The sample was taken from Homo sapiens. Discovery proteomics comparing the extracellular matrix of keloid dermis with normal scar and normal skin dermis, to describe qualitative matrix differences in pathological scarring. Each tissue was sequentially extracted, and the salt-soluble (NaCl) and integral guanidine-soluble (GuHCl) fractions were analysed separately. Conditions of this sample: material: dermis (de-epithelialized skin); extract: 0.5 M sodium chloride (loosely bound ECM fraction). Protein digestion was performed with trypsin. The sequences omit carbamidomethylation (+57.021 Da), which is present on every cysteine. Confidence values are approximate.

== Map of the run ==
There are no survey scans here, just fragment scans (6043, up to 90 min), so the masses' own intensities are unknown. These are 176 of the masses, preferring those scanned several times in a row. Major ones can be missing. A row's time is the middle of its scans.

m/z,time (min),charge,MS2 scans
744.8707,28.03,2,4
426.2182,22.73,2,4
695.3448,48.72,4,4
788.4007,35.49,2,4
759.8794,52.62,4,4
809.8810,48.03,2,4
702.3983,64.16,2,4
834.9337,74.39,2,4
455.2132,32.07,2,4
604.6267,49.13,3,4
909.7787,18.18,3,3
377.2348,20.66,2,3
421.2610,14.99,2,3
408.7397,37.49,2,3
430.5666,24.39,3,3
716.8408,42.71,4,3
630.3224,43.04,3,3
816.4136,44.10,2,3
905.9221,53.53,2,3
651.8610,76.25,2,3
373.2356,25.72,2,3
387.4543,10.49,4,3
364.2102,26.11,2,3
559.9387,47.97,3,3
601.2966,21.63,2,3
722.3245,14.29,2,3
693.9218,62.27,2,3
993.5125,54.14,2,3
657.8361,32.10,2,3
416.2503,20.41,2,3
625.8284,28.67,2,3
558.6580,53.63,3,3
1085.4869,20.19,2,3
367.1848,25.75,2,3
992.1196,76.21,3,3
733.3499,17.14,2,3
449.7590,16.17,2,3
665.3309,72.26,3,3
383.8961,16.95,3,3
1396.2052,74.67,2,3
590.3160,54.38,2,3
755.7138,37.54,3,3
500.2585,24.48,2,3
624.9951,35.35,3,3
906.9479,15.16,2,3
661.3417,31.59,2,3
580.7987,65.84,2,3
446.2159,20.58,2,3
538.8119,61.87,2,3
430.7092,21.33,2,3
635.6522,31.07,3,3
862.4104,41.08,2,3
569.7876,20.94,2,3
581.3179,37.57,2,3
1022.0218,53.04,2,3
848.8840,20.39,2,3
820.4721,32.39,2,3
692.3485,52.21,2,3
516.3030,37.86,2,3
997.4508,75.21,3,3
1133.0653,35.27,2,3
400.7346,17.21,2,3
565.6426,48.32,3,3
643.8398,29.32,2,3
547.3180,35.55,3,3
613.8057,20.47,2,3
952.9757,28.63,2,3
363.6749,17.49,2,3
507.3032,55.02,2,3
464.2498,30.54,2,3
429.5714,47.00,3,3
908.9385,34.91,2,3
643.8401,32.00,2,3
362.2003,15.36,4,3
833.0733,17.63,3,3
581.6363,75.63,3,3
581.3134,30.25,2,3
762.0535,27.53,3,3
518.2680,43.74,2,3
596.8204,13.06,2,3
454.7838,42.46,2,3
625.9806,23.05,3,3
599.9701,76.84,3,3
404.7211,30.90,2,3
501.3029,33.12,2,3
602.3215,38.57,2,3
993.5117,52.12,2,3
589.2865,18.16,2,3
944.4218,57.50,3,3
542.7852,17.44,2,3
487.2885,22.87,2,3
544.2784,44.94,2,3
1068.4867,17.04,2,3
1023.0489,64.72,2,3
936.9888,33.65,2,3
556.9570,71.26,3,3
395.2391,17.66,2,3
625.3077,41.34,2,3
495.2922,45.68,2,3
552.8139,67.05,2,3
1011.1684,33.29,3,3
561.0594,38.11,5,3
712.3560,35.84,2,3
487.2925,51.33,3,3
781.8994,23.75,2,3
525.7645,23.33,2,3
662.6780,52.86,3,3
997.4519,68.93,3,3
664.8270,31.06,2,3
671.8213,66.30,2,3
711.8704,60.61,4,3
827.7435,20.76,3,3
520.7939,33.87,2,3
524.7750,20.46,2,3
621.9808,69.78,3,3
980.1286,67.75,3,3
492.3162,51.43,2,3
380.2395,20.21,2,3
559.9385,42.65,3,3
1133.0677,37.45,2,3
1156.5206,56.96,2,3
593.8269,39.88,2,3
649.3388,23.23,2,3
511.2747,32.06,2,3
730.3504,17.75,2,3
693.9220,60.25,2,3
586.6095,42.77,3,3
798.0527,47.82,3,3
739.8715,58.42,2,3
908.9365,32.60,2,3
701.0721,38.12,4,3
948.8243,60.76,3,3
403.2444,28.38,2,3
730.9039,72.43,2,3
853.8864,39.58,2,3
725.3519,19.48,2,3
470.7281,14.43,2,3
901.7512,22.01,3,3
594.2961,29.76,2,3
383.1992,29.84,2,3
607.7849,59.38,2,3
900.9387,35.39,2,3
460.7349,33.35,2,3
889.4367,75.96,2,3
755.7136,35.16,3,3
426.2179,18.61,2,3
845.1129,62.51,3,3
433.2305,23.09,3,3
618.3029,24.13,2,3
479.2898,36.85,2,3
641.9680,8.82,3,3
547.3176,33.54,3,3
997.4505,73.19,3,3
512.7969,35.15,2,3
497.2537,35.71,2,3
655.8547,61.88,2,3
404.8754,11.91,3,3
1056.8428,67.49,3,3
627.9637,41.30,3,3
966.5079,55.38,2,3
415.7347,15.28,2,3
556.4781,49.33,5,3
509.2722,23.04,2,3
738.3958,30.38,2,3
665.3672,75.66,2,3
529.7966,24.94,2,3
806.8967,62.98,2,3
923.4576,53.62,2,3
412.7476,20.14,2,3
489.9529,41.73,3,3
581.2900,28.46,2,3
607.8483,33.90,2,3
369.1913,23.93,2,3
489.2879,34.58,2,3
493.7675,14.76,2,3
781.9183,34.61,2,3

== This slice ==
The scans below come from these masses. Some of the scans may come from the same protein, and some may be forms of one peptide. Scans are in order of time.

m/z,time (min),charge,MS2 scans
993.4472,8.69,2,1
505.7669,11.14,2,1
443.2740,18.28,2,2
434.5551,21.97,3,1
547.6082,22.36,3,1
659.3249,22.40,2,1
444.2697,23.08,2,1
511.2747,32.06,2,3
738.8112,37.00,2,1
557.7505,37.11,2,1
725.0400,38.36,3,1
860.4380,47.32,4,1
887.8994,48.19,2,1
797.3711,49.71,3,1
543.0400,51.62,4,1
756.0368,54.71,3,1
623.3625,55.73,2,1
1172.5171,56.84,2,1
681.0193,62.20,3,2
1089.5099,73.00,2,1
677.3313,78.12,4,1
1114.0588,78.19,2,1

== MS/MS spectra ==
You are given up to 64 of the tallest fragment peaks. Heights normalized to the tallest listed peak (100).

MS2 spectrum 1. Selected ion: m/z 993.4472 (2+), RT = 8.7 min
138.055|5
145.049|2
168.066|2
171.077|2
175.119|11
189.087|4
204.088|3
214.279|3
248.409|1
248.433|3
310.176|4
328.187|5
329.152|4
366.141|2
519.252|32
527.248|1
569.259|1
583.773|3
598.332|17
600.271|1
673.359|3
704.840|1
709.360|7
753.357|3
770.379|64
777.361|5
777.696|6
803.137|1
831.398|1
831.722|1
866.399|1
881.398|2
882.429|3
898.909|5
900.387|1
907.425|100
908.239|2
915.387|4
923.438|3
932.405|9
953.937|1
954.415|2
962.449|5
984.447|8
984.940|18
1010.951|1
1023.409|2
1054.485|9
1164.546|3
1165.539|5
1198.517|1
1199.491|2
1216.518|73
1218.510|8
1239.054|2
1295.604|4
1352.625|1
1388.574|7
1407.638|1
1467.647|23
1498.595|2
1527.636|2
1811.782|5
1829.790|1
Peptide candidates: {"GDVGIRGDP(ox)GNP(ox)GQDSQER": "40%", "something else": "60%"}
Source protein: Collagen alpha-3(VI) chain (COL6A3, P12111), if the peptide is right
Fragment assignments:
175.119: y1+
519.252: y4+
932.405: y8+
1216.518: y11+
1388.574: y13+
907.425: y17++
598.332: b6+
770.379: b8+
1054.485: b11+
1352.625: b14+
1467.647: b15+
1811.782: b18+
915.387: y8-NH3+
1198.517: y11-H2O+
1199.491: y11-NH3+
1527.636: y14-NH3+
898.909: y17-NH3++
753.357: b8-NH3+
866.399: b9-NH3+
984.447: prec-H2O++
984.940: prec-NH3++
171.077: P(ox)G internal

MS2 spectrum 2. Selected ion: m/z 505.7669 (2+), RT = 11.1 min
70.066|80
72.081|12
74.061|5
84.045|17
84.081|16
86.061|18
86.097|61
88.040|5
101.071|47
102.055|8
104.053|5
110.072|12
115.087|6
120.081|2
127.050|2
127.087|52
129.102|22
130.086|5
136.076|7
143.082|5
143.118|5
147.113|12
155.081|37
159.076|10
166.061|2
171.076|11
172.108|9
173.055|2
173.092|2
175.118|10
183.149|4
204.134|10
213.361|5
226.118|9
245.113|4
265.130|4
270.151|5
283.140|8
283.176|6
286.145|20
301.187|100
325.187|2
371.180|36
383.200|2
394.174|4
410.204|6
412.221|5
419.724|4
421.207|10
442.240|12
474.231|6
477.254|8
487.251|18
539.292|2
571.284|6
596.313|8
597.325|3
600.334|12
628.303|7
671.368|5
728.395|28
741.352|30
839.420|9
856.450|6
Peptide candidates: {"GPQGALGEPGK": "99%"}
Source protein: Collagen alpha-2(VI) chain (COL6A2, P12110)
Fragment assignments:
147.113: y1+
204.134: y2+
301.187: y3+
487.251: y5+
600.334: y6+
671.368: y7+
728.395: y8+
856.450: y9+
477.254: y10++
155.081: b2+
283.140: b3+
129.102: y1-H2O+
130.086: y1-NH3+
283.176: y3-H2O+
412.221: y4-H2O+
839.420: y9-NH3+
419.724: y9-H2O++
265.130: b3-H2O+
394.174: b5-NH3+
127.087: a2+
226.118: PQ internal
70.066: imm. P
84.045: imm. E-H2O
84.081: imm. K-NH3
86.097: imm. L/I
101.071: imm. Q
102.055: imm. E

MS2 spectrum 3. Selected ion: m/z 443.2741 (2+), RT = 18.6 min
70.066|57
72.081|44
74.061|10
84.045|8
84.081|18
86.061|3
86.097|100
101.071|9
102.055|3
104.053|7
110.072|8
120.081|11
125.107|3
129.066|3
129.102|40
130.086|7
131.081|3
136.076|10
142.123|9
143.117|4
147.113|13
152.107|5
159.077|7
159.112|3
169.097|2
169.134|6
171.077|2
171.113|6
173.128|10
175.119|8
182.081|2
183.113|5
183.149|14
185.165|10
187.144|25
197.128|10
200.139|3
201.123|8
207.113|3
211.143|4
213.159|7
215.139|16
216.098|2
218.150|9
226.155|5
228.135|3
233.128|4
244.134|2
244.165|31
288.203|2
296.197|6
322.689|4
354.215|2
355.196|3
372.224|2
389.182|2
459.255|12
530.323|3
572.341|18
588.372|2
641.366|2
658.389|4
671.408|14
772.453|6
Peptide candidates: no reliable match

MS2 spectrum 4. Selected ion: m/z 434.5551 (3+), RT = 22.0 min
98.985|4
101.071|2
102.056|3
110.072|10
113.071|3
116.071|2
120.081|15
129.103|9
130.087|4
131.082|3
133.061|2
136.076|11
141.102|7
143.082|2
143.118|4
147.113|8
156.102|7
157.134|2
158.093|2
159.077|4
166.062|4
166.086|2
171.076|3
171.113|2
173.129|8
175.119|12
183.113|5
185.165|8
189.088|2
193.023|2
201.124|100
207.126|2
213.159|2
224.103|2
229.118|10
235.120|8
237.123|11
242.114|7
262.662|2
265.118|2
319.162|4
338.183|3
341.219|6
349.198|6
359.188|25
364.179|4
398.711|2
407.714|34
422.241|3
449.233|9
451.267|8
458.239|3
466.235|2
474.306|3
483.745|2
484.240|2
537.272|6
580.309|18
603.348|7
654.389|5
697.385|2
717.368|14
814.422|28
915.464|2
Peptide candidates: {"DIASTPHELYR": "99%"}
Source protein: Collagen alpha-2(VI) chain (COL6A2, P12110)
Fragment assignments:
175.119: y1+
338.183: y2+
451.267: y3+
580.309: y4+
717.368: y5+
359.188: y5++
814.422: y6+
407.714: y6++
915.464: y7+
458.239: y7++
537.272: y9++
229.118: b2+
158.093: y1-NH3+
398.711: y6-H2O++
449.233: y7-H2O++
201.124: a2+
131.082: AS-CO internal
159.077: AS internal
171.076: ST-H2O internal
189.088: ST internal
207.126: PH-CO internal
235.120: PH internal
102.056: imm. E
110.072: imm. H
136.076: imm. Y

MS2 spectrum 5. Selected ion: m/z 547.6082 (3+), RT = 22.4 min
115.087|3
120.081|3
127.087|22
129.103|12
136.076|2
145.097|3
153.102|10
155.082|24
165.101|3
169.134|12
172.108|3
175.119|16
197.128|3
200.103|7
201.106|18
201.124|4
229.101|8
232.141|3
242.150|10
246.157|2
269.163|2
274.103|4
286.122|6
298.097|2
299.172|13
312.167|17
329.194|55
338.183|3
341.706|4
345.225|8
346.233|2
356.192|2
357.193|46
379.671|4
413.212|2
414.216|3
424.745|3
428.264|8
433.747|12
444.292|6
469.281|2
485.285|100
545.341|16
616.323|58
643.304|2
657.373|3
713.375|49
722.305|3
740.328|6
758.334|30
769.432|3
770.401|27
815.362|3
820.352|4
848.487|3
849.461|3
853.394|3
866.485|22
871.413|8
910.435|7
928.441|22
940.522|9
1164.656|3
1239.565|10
Peptide candidates: {"GP(ox)KGETGDLGPMGVPGR": "95%"}
Source protein: Collagen alpha-3(VI) chain (COL6A3, P12111)
Fragment assignments:
175.119: y1+
232.141: y2+
329.194: y3+
165.101: y3++
428.264: y4+
485.285: y5+
616.323: y6+
713.375: y7+
357.193: y7++
770.401: y8+
299.172: b3+
356.192: b4+
643.304: b7+
758.334: b8+
379.671: b8++
871.413: b9+
928.441: b10+
312.167: y3-NH3+
338.183: b4-H2O+
740.328: b8-H2O+
910.435: b10-H2O+
127.087: GP-CO internal
155.082: GP internal
169.134: VP-CO internal
197.128: VP internal
201.106: PM-CO internal
229.101: PM internal
242.150: P(ox)K internal
274.103: TGD internal
286.122: GPM internal

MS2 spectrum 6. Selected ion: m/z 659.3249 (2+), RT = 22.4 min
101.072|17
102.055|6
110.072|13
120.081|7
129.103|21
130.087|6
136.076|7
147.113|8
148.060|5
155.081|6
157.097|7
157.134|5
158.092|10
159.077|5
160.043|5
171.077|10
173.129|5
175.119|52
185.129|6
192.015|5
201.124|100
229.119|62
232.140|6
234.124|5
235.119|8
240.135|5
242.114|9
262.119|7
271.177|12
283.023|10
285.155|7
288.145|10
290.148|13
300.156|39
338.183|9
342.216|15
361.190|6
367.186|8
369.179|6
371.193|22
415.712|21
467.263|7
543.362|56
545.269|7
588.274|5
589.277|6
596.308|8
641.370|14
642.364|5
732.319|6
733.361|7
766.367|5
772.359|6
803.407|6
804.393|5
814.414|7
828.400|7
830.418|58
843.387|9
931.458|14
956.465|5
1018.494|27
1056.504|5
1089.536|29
Peptide candidates: not identified

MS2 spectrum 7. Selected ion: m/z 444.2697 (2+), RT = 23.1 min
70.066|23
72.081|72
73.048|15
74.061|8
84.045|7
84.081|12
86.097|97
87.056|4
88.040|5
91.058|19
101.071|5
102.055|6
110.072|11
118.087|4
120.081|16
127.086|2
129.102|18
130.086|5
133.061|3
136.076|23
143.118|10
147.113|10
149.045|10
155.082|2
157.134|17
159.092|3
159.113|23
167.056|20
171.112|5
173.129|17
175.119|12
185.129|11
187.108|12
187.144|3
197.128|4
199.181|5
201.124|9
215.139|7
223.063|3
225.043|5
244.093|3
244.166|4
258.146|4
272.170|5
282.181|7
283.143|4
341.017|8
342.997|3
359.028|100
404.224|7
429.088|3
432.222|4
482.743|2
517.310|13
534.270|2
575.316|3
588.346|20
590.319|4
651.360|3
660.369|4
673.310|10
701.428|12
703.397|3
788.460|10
Peptide candidates: {"VSLAIWAK": "99%"}
Source protein: TBC1 domain family member 30 (TBC1D30, Q9Y2I9)
Fragment assignments:
147.113: y1+
404.224: y3+
517.310: y4+
588.346: y5+
701.428: y6+
788.460: y7+
187.108: b2+
129.102: y1-H2O+
130.086: y1-NH3+
201.124: y2-NH3+
282.181: b3-H2O+
159.113: a2+
72.081: imm. V
84.081: imm. K-NH3
86.097: imm. L/I
159.092: imm. W

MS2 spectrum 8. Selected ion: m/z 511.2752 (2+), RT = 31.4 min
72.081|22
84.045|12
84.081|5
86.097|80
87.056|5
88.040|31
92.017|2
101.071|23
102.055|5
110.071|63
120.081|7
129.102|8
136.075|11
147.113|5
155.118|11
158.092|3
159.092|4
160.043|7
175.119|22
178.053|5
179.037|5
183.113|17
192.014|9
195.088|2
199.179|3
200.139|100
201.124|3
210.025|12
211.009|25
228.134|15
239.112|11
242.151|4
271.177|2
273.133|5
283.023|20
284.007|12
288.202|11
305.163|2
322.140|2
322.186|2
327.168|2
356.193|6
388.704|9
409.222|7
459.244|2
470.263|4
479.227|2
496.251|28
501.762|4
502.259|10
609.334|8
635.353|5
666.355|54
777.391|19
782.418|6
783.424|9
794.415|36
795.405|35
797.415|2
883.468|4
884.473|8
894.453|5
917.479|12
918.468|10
Peptide candidates: {"NLQGISSFR": "99%"}
Source protein: Collagen alpha-2(VI) chain (COL6A2, P12110)
Fragment assignments:
175.119: y1+
322.186: y2+
409.222: y3+
496.251: y4+
609.334: y5+
666.355: y6+
794.415: y7+
228.134: b2+
356.193: b3+
158.092: y1-NH3+
305.163: y2-NH3+
479.227: y4-NH3+
777.391: y7-NH3+
388.704: y7-H2O++
87.056: a1+
200.139: a2+
183.113: IS-H2O internal
201.124: IS internal
242.151: LQ internal
322.140: SSF internal
84.045: imm. Q-NH3
86.097: imm. L/I
101.071: imm. Q
120.081: imm. F

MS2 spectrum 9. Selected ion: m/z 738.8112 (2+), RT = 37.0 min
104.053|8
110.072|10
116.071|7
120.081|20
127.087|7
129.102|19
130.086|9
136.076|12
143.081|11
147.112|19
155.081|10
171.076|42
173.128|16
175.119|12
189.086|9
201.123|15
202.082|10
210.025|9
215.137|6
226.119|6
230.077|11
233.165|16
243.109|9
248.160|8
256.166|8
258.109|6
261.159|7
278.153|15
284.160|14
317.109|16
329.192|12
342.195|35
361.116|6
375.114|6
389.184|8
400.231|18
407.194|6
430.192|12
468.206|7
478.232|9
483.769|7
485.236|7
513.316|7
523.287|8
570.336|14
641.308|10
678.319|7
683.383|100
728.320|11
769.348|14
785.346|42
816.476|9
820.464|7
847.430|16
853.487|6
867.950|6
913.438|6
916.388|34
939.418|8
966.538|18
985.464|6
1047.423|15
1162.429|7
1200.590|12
Peptide candidates: {"LSNDMMGSYAEMK": "99%"}
Source protein: Apolipoprotein B-100 (APOB, P04114)
Fragment assignments:
147.112: y1+
278.153: y2+
407.194: y3+
478.232: y4+
728.320: y6+
785.346: y7+
916.388: y8+
1047.423: y9+
201.123: b2+
430.192: b4+
129.102: y1-H2O+
130.086: y1-NH3+
389.184: y3-H2O+
173.128: a2+
317.109: SND internal
361.116: NDM internal
104.053: imm. M
136.076: imm. Y

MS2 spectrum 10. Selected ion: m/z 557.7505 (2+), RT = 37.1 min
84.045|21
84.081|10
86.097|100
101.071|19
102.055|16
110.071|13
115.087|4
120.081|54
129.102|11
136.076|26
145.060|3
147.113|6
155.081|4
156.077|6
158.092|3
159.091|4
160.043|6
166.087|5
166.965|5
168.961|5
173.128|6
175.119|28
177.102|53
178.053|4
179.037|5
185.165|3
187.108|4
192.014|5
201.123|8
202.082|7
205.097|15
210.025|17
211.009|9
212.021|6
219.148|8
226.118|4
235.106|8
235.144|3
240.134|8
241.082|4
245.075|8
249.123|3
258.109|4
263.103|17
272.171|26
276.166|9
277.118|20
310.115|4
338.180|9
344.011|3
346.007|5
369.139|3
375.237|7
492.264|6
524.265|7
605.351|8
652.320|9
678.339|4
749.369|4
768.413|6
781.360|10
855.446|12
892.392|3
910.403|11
Peptide candidates: {"GFEEQWYR": "99%"}
Source protein: Beta-glucuronidase (GUSB, P08236)
Fragment assignments:
175.119: y1+
338.180: y2+
524.265: y3+
652.320: y4+
781.360: y5+
910.403: y6+
205.097: b2+
158.092: y1-NH3+
892.392: y6-H2O+
177.102: a2+
84.045: imm. E-H2O
101.071: imm. Q
102.055: imm. E
120.081: imm. F
136.076: imm. Y
159.091: imm. W

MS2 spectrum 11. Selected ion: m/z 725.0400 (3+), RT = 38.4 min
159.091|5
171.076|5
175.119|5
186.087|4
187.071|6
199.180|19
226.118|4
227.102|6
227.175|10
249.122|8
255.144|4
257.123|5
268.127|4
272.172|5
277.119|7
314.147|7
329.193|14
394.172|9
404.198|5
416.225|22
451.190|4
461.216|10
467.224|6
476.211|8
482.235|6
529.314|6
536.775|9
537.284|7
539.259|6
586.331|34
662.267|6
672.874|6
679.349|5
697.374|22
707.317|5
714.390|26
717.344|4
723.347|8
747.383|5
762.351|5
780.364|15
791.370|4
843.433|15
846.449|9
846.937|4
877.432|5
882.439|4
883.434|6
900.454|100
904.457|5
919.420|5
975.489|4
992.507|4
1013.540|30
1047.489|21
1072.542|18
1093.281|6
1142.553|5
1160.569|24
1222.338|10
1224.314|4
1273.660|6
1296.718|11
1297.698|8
Peptide candidates: {"GAQGPAGP(ox)AGPP(ox)GLIGEQGISGPR": "70%", "something else": "30%"}
Source protein: Collagen alpha-3(VI) chain (COL6A3, P12111), if the peptide is right
Fragment assignments:
175.119: y1+
272.172: y2+
329.193: y3+
416.225: y4+
529.314: y5+
586.331: y6+
714.390: y7+
843.433: y8+
900.454: y9+
1013.540: y10+
697.374: y14++
846.449: y18++
257.123: b3+
314.147: b4+
482.235: b6+
539.259: b7+
723.347: b9+
780.364: b10+
1047.489: b13+
1160.569: b14+
1273.660: b15+
255.144: y2-NH3+
882.439: y9-H2O+
883.434: y9-NH3+
394.172: b5-NH3+
762.351: b10-H2O+
1142.553: b14-H2O+
171.076: GP(ox) internal
186.087: QG internal
187.071: GE internal
199.180: LI-CO internal
226.118: GPA internal
227.175: LI internal
467.224: PAGP(ox)AG internal

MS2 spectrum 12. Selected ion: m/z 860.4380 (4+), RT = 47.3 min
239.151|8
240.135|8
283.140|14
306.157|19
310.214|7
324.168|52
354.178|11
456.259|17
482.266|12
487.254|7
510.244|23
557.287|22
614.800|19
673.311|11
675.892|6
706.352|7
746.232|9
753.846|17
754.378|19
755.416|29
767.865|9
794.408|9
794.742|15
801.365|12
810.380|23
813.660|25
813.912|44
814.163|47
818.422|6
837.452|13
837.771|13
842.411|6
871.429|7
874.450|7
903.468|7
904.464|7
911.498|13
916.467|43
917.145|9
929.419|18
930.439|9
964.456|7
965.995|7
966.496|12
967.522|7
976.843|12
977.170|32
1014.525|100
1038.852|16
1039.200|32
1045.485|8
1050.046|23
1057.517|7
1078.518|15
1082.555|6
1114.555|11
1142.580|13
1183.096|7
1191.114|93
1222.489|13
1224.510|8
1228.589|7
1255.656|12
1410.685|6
Peptide candidates: not identified

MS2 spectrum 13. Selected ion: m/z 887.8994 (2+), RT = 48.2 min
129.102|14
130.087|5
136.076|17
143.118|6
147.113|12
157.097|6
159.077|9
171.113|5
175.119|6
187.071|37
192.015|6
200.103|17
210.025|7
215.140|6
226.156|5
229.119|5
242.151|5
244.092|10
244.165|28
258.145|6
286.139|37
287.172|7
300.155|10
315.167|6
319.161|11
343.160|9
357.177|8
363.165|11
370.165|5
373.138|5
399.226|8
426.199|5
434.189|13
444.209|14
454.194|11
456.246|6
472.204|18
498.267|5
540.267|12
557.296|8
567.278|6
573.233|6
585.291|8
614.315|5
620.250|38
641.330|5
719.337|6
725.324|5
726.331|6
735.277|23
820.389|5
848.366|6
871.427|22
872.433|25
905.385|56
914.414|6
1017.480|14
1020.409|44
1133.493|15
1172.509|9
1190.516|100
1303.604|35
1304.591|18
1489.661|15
Peptide candidates: {"GEVGEIGLDGLDGEDGDK": "99%"}
Source protein: Collagen alpha-3(VI) chain (COL6A3, P12111)
Fragment assignments:
147.113: y1+
319.161: y3+
434.189: y4+
620.250: y6+
735.277: y7+
848.366: y8+
905.385: y9+
1020.409: y10+
1133.493: y11+
1190.516: y12+
1303.604: y13+
1489.661: y15+
187.071: b2+
286.139: b3+
343.160: b4+
472.204: b5+
585.291: b6+
129.102: y1-H2O+
130.087: y1-NH3+
1172.509: y12-H2O+
454.194: b5-H2O+
567.278: b6-H2O+
159.077: a2+
258.145: a3+
315.167: a4+
444.209: a5+
557.296: a6+
143.118: IG-CO internal
157.097: VG internal
171.113: IG internal
229.119: EV internal
300.155: GEI internal
357.177: GEIG internal
399.226: VGEI internal

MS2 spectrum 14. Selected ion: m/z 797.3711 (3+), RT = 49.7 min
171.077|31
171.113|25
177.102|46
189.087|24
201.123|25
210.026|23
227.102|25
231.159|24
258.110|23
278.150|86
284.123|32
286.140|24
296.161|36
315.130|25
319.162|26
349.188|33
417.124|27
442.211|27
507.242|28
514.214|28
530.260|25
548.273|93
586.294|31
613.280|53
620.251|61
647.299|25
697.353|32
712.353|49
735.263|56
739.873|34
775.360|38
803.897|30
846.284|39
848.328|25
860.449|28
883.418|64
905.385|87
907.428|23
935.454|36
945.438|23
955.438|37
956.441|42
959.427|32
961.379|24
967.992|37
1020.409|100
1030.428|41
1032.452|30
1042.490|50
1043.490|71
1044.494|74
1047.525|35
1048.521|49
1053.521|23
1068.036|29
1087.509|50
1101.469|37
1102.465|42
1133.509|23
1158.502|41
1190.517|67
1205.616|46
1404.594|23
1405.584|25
Relative to scan 13, this peptide measures about 615.31 Da heavier. Shared peaks include that scan's y3+, y6+, y9+, y10+, y11+ and y12+. Moved by the same mass: that scan's b5+ to 1087.509 (b11+ here).
Peptide candidates: {"GFPGEKGEVGEIGLDGLDGEDGDK": "90%"}
Source protein: Collagen alpha-3(VI) chain (COL6A3, P12111)
Fragment assignments:
319.162: y3+
620.251: y6+
905.385: y9+
1020.409: y10+
1133.509: y11+
1190.517: y12+
1087.509: b11+
883.418: b9-H2O+
177.102: a2+
284.123: PGE internal
286.140: GEV internal
417.124: DGED internal

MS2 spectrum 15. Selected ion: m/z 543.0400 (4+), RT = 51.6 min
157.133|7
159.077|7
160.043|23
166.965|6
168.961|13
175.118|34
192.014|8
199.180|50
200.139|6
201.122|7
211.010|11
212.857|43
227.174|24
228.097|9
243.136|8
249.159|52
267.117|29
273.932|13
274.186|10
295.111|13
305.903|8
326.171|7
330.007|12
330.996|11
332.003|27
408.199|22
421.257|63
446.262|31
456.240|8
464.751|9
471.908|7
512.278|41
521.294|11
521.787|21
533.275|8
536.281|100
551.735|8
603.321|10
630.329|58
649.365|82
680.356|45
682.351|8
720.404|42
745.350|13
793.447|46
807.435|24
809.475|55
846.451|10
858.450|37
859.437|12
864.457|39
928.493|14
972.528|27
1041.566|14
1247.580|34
Peptide candidates: {"KMKPLDGSALYTGSALDFVR": "99%"}
Source protein: Collagen alpha-3(VI) chain (COL6A3, P12111)
Fragment assignments:
175.118: y1+
274.186: y2+
421.257: y3+
536.281: y4+
649.365: y5+
720.404: y6+
807.435: y7+
864.457: y8+
928.493: b9+
464.751: b9++
1041.566: b10+
521.294: b10++
846.451: y8-H2O+
456.240: b9-NH3++
512.278: b10-H2O++
326.171: PLD internal

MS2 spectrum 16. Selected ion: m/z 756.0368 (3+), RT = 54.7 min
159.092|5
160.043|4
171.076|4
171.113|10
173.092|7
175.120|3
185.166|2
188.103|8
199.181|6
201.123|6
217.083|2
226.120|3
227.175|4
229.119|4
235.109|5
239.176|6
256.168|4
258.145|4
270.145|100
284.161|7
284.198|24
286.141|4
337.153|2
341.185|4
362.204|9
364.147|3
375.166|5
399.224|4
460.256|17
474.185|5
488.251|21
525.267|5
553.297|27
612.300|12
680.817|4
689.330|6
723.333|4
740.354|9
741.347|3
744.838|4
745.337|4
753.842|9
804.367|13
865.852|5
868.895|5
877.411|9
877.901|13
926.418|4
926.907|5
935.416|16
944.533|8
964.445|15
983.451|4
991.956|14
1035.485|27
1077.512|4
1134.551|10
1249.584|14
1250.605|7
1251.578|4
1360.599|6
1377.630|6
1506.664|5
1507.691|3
Peptide candidates: {"LGILDFTEQDVASHQSYSQK": "99%"}
Source protein: Hematopoietic progenitor cell antigen CD34 (CD34, P28906)
Fragment assignments:
362.204: y3+
525.267: y4+
612.300: y5+
740.354: y6+
877.411: y7+
964.445: y8+
1035.485: y9+
1134.551: y10+
1249.584: y11+
1377.630: y12+
689.330: y12++
1506.664: y13+
753.842: y13++
804.367: y14++
877.901: y15++
935.416: y16++
991.956: y17++
171.113: b2+
284.198: b3+
258.145: y2-NH3+
173.092: y3-NH3++
723.333: y6-NH3+
1360.599: y12-NH3+
680.817: y12-NH3++
744.838: y13-H2O++
745.337: y13-NH3++
868.895: y15-H2O++
926.418: y16-H2O++
926.907: y16-NH3++
983.451: y17-NH3++
199.181: IL-CO internal
201.123: LD-CO internal
227.175: IL internal
229.119: LD internal
286.141: DVA internal
364.147: DFT internal
399.224: GILD internal
474.185: TEQD internal

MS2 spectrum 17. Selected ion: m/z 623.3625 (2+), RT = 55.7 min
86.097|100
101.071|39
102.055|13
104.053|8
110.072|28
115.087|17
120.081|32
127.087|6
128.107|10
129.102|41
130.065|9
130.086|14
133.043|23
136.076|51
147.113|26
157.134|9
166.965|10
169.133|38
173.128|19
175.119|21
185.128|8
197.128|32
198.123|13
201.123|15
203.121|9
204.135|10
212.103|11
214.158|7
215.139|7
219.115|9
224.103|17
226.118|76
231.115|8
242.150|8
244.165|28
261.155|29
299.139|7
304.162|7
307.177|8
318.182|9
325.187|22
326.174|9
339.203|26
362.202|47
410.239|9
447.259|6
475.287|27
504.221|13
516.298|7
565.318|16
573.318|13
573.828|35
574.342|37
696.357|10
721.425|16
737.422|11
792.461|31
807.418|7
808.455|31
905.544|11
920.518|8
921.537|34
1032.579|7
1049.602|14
Peptide candidates: no confident match

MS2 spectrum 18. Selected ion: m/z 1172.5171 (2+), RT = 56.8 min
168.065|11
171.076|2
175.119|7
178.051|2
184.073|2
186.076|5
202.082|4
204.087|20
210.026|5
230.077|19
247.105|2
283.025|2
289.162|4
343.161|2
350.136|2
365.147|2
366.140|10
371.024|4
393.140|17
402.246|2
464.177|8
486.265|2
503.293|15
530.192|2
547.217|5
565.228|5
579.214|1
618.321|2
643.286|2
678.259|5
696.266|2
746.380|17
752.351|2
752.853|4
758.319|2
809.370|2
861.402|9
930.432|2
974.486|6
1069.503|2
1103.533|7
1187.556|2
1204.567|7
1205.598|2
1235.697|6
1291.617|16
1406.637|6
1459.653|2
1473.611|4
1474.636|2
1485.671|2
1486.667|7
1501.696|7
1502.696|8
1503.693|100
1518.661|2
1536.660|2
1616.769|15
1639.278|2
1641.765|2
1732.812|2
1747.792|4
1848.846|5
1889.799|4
Peptide candidates: unknown

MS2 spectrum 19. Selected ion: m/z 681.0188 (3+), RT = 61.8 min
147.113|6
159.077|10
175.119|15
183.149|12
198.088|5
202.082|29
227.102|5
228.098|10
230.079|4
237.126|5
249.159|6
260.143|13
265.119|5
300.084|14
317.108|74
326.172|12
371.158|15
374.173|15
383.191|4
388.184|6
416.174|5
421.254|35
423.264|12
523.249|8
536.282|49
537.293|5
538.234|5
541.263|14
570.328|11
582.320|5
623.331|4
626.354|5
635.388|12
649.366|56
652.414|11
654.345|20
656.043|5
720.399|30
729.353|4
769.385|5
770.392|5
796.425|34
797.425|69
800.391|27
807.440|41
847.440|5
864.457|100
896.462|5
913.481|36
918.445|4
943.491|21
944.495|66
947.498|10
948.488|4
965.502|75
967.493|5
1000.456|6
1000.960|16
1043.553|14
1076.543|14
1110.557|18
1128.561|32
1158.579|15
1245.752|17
Against scan 15, the neutral mass is about 128.10 Da lighter. Shared peaks include scan 15's y1+, y3+, y4+, y5+, y6+, y7+ and y8+. Moved by the same mass: that scan's b9+ to 800.391 (b8+ here), b10+ to 913.481 (b9+ here).
Peptide candidates: {"MKPLDGSALYTGSALDFVR": "99%"}
Source protein: Collagen alpha-3(VI) chain (COL6A3, P12111)
Fragment assignments:
175.119: y1+
421.254: y3+
536.282: y4+
649.366: y5+
720.399: y6+
807.440: y7+
864.457: y8+
965.502: y9+
1128.561: y10+
260.143: b2+
729.353: b7+
800.391: b8+
913.481: b9+
1076.543: b10+
847.440: y8-NH3+
947.498: y9-H2O+
948.488: y9-NH3+
1110.557: y10-H2O+
896.462: b9-NH3+
159.077: SA internal
265.119: YT internal
326.172: PLD internal
383.191: PLDG internal
541.263: PLDGSA internal

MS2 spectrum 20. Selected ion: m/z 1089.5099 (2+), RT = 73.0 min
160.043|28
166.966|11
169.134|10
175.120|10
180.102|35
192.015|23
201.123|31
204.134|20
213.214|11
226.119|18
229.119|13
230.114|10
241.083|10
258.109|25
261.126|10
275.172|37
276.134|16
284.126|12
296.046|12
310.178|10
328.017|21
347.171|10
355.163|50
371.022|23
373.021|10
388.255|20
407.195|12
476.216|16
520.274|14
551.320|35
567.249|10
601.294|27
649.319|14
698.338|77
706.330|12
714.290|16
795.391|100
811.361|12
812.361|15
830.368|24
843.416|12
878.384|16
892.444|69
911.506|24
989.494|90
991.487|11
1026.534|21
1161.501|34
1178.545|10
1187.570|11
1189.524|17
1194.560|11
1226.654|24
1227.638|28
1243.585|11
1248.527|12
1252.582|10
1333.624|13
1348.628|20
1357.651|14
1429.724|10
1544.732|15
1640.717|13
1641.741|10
Peptide candidates: {"EAFQPQEPDFPPPPPDLEQ": "90%"}
Source protein: Vinculin (VCL, P18206)
Fragment assignments:
601.294: y5+
698.338: y6+
795.391: y7+
892.444: y8+
989.494: y9+
1348.628: y12+
476.216: b4+
830.368: b7+
1189.524: b10+
258.109: y2-H2O+
812.361: b7-H2O+
347.171: AFQ internal
355.163: PQE internal
407.195: PPPD internal
649.319: PPPDLE internal

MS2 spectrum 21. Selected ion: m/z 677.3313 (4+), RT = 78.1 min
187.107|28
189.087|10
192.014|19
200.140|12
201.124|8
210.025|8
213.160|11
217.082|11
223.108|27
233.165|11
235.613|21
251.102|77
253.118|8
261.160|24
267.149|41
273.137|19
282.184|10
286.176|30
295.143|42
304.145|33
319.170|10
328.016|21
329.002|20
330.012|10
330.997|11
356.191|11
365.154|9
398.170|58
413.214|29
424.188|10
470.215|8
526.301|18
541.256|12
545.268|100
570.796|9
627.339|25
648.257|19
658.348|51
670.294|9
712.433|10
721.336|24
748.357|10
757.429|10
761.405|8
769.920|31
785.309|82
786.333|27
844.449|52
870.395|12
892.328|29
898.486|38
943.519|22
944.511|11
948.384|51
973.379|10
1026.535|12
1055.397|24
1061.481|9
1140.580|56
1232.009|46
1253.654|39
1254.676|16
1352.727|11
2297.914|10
Peptide candidates: {"RM(ox)P(ox)CAEDYLSVVLNQLCVLHEK": "75%", "something else": "25%"}
Source protein: Albumin (ALB, P02768), if the peptide is right
Fragment assignments:
413.214: y3+
526.301: y4+
898.486: y7+
1026.535: y8+
1140.580: y9+
570.796: y9++
1253.654: y10+
627.339: y10++
1352.727: y11+
769.920: y13++
304.145: b2+
648.257: b5+
892.328: b7+
1055.397: b8+
761.405: y13-NH3++
286.176: SVV internal
356.191: LNQ internal

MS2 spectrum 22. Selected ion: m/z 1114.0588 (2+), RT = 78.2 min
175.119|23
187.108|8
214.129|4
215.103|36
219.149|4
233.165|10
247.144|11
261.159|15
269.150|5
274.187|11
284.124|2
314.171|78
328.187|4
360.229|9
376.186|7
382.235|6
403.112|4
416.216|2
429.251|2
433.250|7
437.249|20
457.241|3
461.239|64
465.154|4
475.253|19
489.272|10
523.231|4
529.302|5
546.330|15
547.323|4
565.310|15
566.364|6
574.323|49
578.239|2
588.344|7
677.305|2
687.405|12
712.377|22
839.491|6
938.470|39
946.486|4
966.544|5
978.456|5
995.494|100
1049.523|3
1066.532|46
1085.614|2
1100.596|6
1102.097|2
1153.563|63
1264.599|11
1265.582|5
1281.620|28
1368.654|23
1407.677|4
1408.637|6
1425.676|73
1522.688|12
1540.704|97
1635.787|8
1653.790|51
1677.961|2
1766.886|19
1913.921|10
Peptide candidates: {"DVVFLIDGSQSAGPEFQYVR": "99%"}
Source protein: Collagen alpha-3(VI) chain (COL6A3, P12111)
Fragment assignments:
175.119: y1+
274.187: y2+
437.249: y3+
565.310: y4+
712.377: y5+
938.470: y7+
995.494: y8+
1066.532: y9+
1153.563: y10+
1281.620: y11+
1368.654: y12+
1425.676: y13+
1540.704: y14+
1653.790: y15+
215.103: b2+
314.171: b3+
461.239: b4+
574.323: b5+
687.405: b6+
946.486: b9+
1264.599: y11-NH3+
1407.677: y13-H2O+
1408.637: y13-NH3+
1522.688: y14-H2O+
1635.787: y15-H2O+
187.108: a2+
546.330: a5+
219.149: VF-CO internal
233.165: FL-CO internal
247.144: VF internal
261.159: FL internal
284.124: GPE internal
360.229: VFL internal
489.272: FLID internal

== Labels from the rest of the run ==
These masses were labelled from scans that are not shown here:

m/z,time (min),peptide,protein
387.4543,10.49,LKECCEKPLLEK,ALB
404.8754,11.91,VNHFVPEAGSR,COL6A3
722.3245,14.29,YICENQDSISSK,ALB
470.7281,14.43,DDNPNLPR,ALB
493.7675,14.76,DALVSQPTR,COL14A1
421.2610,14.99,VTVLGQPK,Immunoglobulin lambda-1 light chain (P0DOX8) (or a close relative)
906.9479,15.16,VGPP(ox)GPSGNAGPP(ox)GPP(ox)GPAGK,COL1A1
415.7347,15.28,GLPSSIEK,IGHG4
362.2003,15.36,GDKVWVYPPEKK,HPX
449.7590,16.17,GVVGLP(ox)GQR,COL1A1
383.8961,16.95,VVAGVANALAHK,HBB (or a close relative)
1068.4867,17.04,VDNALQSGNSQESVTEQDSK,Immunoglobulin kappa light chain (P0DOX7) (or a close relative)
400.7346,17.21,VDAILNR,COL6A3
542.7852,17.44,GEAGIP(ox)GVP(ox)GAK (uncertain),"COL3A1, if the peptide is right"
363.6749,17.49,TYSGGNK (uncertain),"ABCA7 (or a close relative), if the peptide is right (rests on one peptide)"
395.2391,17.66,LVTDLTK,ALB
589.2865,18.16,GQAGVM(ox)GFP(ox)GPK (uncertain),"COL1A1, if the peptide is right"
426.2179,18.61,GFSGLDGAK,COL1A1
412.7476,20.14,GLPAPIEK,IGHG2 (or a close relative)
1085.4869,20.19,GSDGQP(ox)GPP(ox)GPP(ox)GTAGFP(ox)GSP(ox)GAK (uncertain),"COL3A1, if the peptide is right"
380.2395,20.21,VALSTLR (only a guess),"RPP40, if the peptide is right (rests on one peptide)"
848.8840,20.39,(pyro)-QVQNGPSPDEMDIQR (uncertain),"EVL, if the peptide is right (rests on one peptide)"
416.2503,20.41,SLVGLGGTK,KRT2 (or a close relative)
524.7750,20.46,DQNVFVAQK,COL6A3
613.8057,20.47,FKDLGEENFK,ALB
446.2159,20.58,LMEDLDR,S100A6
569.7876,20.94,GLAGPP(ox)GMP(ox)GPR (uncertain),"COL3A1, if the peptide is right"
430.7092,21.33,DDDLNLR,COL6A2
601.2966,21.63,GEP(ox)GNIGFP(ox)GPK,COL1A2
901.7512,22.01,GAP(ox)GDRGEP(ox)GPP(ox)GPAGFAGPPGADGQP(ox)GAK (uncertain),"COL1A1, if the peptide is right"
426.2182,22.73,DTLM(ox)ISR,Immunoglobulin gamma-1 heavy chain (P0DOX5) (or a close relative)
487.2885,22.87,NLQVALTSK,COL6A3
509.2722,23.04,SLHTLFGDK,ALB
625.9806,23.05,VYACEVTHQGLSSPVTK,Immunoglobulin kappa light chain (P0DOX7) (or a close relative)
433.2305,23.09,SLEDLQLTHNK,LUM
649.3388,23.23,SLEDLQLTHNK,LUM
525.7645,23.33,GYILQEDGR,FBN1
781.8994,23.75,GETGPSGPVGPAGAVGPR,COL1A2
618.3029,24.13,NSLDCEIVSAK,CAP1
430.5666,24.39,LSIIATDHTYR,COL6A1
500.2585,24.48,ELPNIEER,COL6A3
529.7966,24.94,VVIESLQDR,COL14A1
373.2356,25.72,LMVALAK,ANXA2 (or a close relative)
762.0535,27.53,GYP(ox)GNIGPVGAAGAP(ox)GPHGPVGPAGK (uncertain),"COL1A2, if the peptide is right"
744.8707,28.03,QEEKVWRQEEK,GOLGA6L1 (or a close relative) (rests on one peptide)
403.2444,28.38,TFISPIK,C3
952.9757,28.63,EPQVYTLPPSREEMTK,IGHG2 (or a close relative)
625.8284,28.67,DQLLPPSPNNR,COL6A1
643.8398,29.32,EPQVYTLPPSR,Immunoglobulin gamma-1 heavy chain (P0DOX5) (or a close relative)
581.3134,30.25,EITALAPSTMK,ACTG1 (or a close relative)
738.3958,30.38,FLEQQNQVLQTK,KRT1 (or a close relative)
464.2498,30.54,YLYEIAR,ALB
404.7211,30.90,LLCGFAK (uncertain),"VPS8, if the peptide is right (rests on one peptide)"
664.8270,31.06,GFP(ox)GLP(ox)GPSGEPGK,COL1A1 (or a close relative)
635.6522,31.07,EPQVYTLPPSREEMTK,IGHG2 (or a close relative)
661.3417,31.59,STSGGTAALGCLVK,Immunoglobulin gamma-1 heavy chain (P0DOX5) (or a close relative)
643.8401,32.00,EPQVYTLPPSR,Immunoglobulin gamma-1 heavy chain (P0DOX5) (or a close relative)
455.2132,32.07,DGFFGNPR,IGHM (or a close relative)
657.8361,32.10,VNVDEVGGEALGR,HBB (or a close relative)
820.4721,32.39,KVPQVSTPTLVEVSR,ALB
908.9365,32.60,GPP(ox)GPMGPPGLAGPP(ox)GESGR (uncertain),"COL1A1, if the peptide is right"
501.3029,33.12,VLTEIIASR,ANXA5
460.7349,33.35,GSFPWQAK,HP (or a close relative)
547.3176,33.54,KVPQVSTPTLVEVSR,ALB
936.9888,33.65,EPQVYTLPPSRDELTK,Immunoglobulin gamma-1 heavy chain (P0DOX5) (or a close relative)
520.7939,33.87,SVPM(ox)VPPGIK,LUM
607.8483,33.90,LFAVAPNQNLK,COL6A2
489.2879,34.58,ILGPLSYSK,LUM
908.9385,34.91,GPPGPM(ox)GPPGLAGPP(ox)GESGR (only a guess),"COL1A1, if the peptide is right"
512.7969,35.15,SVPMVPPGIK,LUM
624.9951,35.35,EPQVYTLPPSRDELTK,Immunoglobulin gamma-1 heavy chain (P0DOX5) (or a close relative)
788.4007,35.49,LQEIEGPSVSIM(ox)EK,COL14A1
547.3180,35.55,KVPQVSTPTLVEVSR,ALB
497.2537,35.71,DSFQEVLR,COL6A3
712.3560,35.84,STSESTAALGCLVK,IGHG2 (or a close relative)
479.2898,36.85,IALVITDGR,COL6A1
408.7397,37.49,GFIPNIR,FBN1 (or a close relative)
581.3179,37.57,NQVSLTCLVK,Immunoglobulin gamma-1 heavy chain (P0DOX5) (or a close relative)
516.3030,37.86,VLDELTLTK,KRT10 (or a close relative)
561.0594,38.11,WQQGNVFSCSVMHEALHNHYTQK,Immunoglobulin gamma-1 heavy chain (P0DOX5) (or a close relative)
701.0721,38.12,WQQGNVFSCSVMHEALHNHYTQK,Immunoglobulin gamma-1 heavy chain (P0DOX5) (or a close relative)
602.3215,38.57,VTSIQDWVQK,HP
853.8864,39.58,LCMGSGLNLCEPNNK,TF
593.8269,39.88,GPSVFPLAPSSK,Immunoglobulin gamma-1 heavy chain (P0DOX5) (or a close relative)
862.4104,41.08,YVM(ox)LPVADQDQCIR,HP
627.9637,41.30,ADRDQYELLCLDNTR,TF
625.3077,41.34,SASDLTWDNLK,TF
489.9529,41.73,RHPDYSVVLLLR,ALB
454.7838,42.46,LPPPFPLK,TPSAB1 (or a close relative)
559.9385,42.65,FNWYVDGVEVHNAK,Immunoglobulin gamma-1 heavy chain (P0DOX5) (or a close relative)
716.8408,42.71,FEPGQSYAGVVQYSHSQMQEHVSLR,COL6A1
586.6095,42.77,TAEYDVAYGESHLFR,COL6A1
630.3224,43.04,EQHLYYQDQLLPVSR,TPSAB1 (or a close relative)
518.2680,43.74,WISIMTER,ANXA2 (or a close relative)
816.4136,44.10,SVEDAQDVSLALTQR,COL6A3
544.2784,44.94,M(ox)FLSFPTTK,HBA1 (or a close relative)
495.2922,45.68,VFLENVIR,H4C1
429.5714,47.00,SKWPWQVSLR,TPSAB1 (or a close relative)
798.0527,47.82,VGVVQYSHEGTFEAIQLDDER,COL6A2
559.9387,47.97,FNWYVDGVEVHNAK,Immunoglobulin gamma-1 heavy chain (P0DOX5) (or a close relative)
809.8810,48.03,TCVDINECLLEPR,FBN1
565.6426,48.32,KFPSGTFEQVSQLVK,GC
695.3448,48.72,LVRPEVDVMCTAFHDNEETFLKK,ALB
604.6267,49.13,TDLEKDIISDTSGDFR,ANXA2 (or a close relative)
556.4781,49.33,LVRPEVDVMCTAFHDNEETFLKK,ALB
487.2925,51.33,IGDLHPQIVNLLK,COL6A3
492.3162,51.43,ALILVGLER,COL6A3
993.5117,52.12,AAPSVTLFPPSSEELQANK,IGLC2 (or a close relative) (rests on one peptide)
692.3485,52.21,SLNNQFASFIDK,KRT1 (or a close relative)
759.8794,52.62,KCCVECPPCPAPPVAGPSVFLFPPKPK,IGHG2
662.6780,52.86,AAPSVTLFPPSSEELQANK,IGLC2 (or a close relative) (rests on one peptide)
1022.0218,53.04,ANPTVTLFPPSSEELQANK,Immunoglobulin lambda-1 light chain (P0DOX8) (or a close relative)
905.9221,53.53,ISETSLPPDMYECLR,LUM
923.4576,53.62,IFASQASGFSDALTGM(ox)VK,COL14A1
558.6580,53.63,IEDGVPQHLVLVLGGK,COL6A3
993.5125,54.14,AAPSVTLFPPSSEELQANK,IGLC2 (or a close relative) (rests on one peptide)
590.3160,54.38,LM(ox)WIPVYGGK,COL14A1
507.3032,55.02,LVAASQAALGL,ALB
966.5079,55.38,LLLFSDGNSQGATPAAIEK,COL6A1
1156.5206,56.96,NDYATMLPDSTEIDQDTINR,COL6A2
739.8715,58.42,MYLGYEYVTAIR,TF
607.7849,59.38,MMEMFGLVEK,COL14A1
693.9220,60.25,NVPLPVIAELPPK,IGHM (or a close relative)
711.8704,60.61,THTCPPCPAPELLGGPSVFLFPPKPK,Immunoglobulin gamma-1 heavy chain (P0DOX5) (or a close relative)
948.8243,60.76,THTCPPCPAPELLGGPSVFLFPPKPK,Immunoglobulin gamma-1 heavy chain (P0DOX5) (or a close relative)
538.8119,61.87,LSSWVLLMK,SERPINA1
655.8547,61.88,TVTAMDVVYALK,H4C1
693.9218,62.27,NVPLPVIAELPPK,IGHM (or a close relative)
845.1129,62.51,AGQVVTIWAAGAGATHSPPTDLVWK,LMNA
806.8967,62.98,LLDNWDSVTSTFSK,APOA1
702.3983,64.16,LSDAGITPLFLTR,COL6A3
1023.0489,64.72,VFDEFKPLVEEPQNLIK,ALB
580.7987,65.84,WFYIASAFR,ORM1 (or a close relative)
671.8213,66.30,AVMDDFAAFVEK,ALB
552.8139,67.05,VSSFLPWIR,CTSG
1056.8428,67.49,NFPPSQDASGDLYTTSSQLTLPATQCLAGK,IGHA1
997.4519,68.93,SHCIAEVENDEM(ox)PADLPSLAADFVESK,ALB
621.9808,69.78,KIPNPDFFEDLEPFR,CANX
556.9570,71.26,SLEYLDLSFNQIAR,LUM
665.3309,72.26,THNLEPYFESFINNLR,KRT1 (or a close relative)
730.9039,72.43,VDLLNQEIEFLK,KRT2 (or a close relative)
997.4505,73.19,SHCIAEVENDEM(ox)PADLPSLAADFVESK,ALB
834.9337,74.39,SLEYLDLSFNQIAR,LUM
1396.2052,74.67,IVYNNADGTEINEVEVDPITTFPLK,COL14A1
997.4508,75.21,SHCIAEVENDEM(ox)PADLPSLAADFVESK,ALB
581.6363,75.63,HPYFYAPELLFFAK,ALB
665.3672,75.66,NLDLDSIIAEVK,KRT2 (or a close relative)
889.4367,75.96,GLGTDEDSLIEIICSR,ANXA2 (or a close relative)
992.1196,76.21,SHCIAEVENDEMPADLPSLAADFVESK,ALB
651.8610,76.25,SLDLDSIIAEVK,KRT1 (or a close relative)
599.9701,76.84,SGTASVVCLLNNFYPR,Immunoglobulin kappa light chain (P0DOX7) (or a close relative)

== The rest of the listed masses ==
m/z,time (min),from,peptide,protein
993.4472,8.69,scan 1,GDVGIRGDP(ox)GNP(ox)GQDSQER (only a guess),"COL6A3, if the peptide is right"
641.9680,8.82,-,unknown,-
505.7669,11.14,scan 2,GPQGALGEPGK,COL6A2
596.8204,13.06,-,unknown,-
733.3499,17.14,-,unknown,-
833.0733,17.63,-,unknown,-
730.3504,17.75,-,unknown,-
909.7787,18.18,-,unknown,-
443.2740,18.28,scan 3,unknown,-
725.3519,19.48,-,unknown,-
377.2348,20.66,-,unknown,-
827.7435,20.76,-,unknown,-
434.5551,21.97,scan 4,DIASTPHELYR,COL6A2
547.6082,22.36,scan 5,GP(ox)KGETGDLGPMGVPGR,COL6A3
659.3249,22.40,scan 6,unknown,-
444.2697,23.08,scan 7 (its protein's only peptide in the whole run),VSLAIWAK,TBC1D30 (rests on one peptide)
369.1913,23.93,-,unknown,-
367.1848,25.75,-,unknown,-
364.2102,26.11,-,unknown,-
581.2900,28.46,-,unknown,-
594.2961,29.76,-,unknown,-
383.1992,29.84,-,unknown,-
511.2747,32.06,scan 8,NLQGISSFR,COL6A2
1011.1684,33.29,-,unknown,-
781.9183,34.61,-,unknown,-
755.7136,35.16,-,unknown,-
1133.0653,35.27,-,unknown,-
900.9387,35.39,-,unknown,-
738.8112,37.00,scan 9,LSNDMMGSYAEMK,APOB
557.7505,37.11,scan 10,GFEEQWYR,GUSB
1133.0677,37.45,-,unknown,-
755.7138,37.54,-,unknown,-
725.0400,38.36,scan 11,GAQGPAGP(ox)AGPP(ox)GLIGEQGISGPR (uncertain),"COL6A3, if the peptide is right"
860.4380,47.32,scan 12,unknown,-
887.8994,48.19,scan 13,GEVGEIGLDGLDGEDGDK,COL6A3
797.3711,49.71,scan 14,GFPGEKGEVGEIGLDGLDGEDGDK,COL6A3
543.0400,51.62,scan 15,KMKPLDGSALYTGSALDFVR,COL6A3
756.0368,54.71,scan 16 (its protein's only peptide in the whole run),LGILDFTEQDVASHQSYSQK,CD34 (rests on one peptide)
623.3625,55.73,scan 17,unknown,-
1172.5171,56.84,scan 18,unknown,-
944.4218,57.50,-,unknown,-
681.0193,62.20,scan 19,MKPLDGSALYTGSALDFVR,COL6A3
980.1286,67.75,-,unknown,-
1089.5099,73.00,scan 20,EAFQPQEPDFPPPPPDLEQ,VCL
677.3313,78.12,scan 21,RM(ox)P(ox)CAEDYLSVVLNQLCVLHEK (uncertain),"ALB, if the peptide is right"
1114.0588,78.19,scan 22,DVVFLIDGSQSAGPEFQYVR,COL6A3

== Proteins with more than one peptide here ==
- Scans 2, 4 and 8: 3 peptides of Collagen alpha-2(VI) chain (COL6A2, P12110). These scans cover residues 121-129, 203-213 and 475-485 of its 1019 residues.
- Scans 5, 13, 14, 15, 19 and 22: 6 peptides of Collagen alpha-3(VI) chain (COL6A3, P12111). These scans cover residues 514-533, 1233-1252, 2098-2121 and 2168-2184 of its 3177 residues. Scans 1 and 11 may belong here too.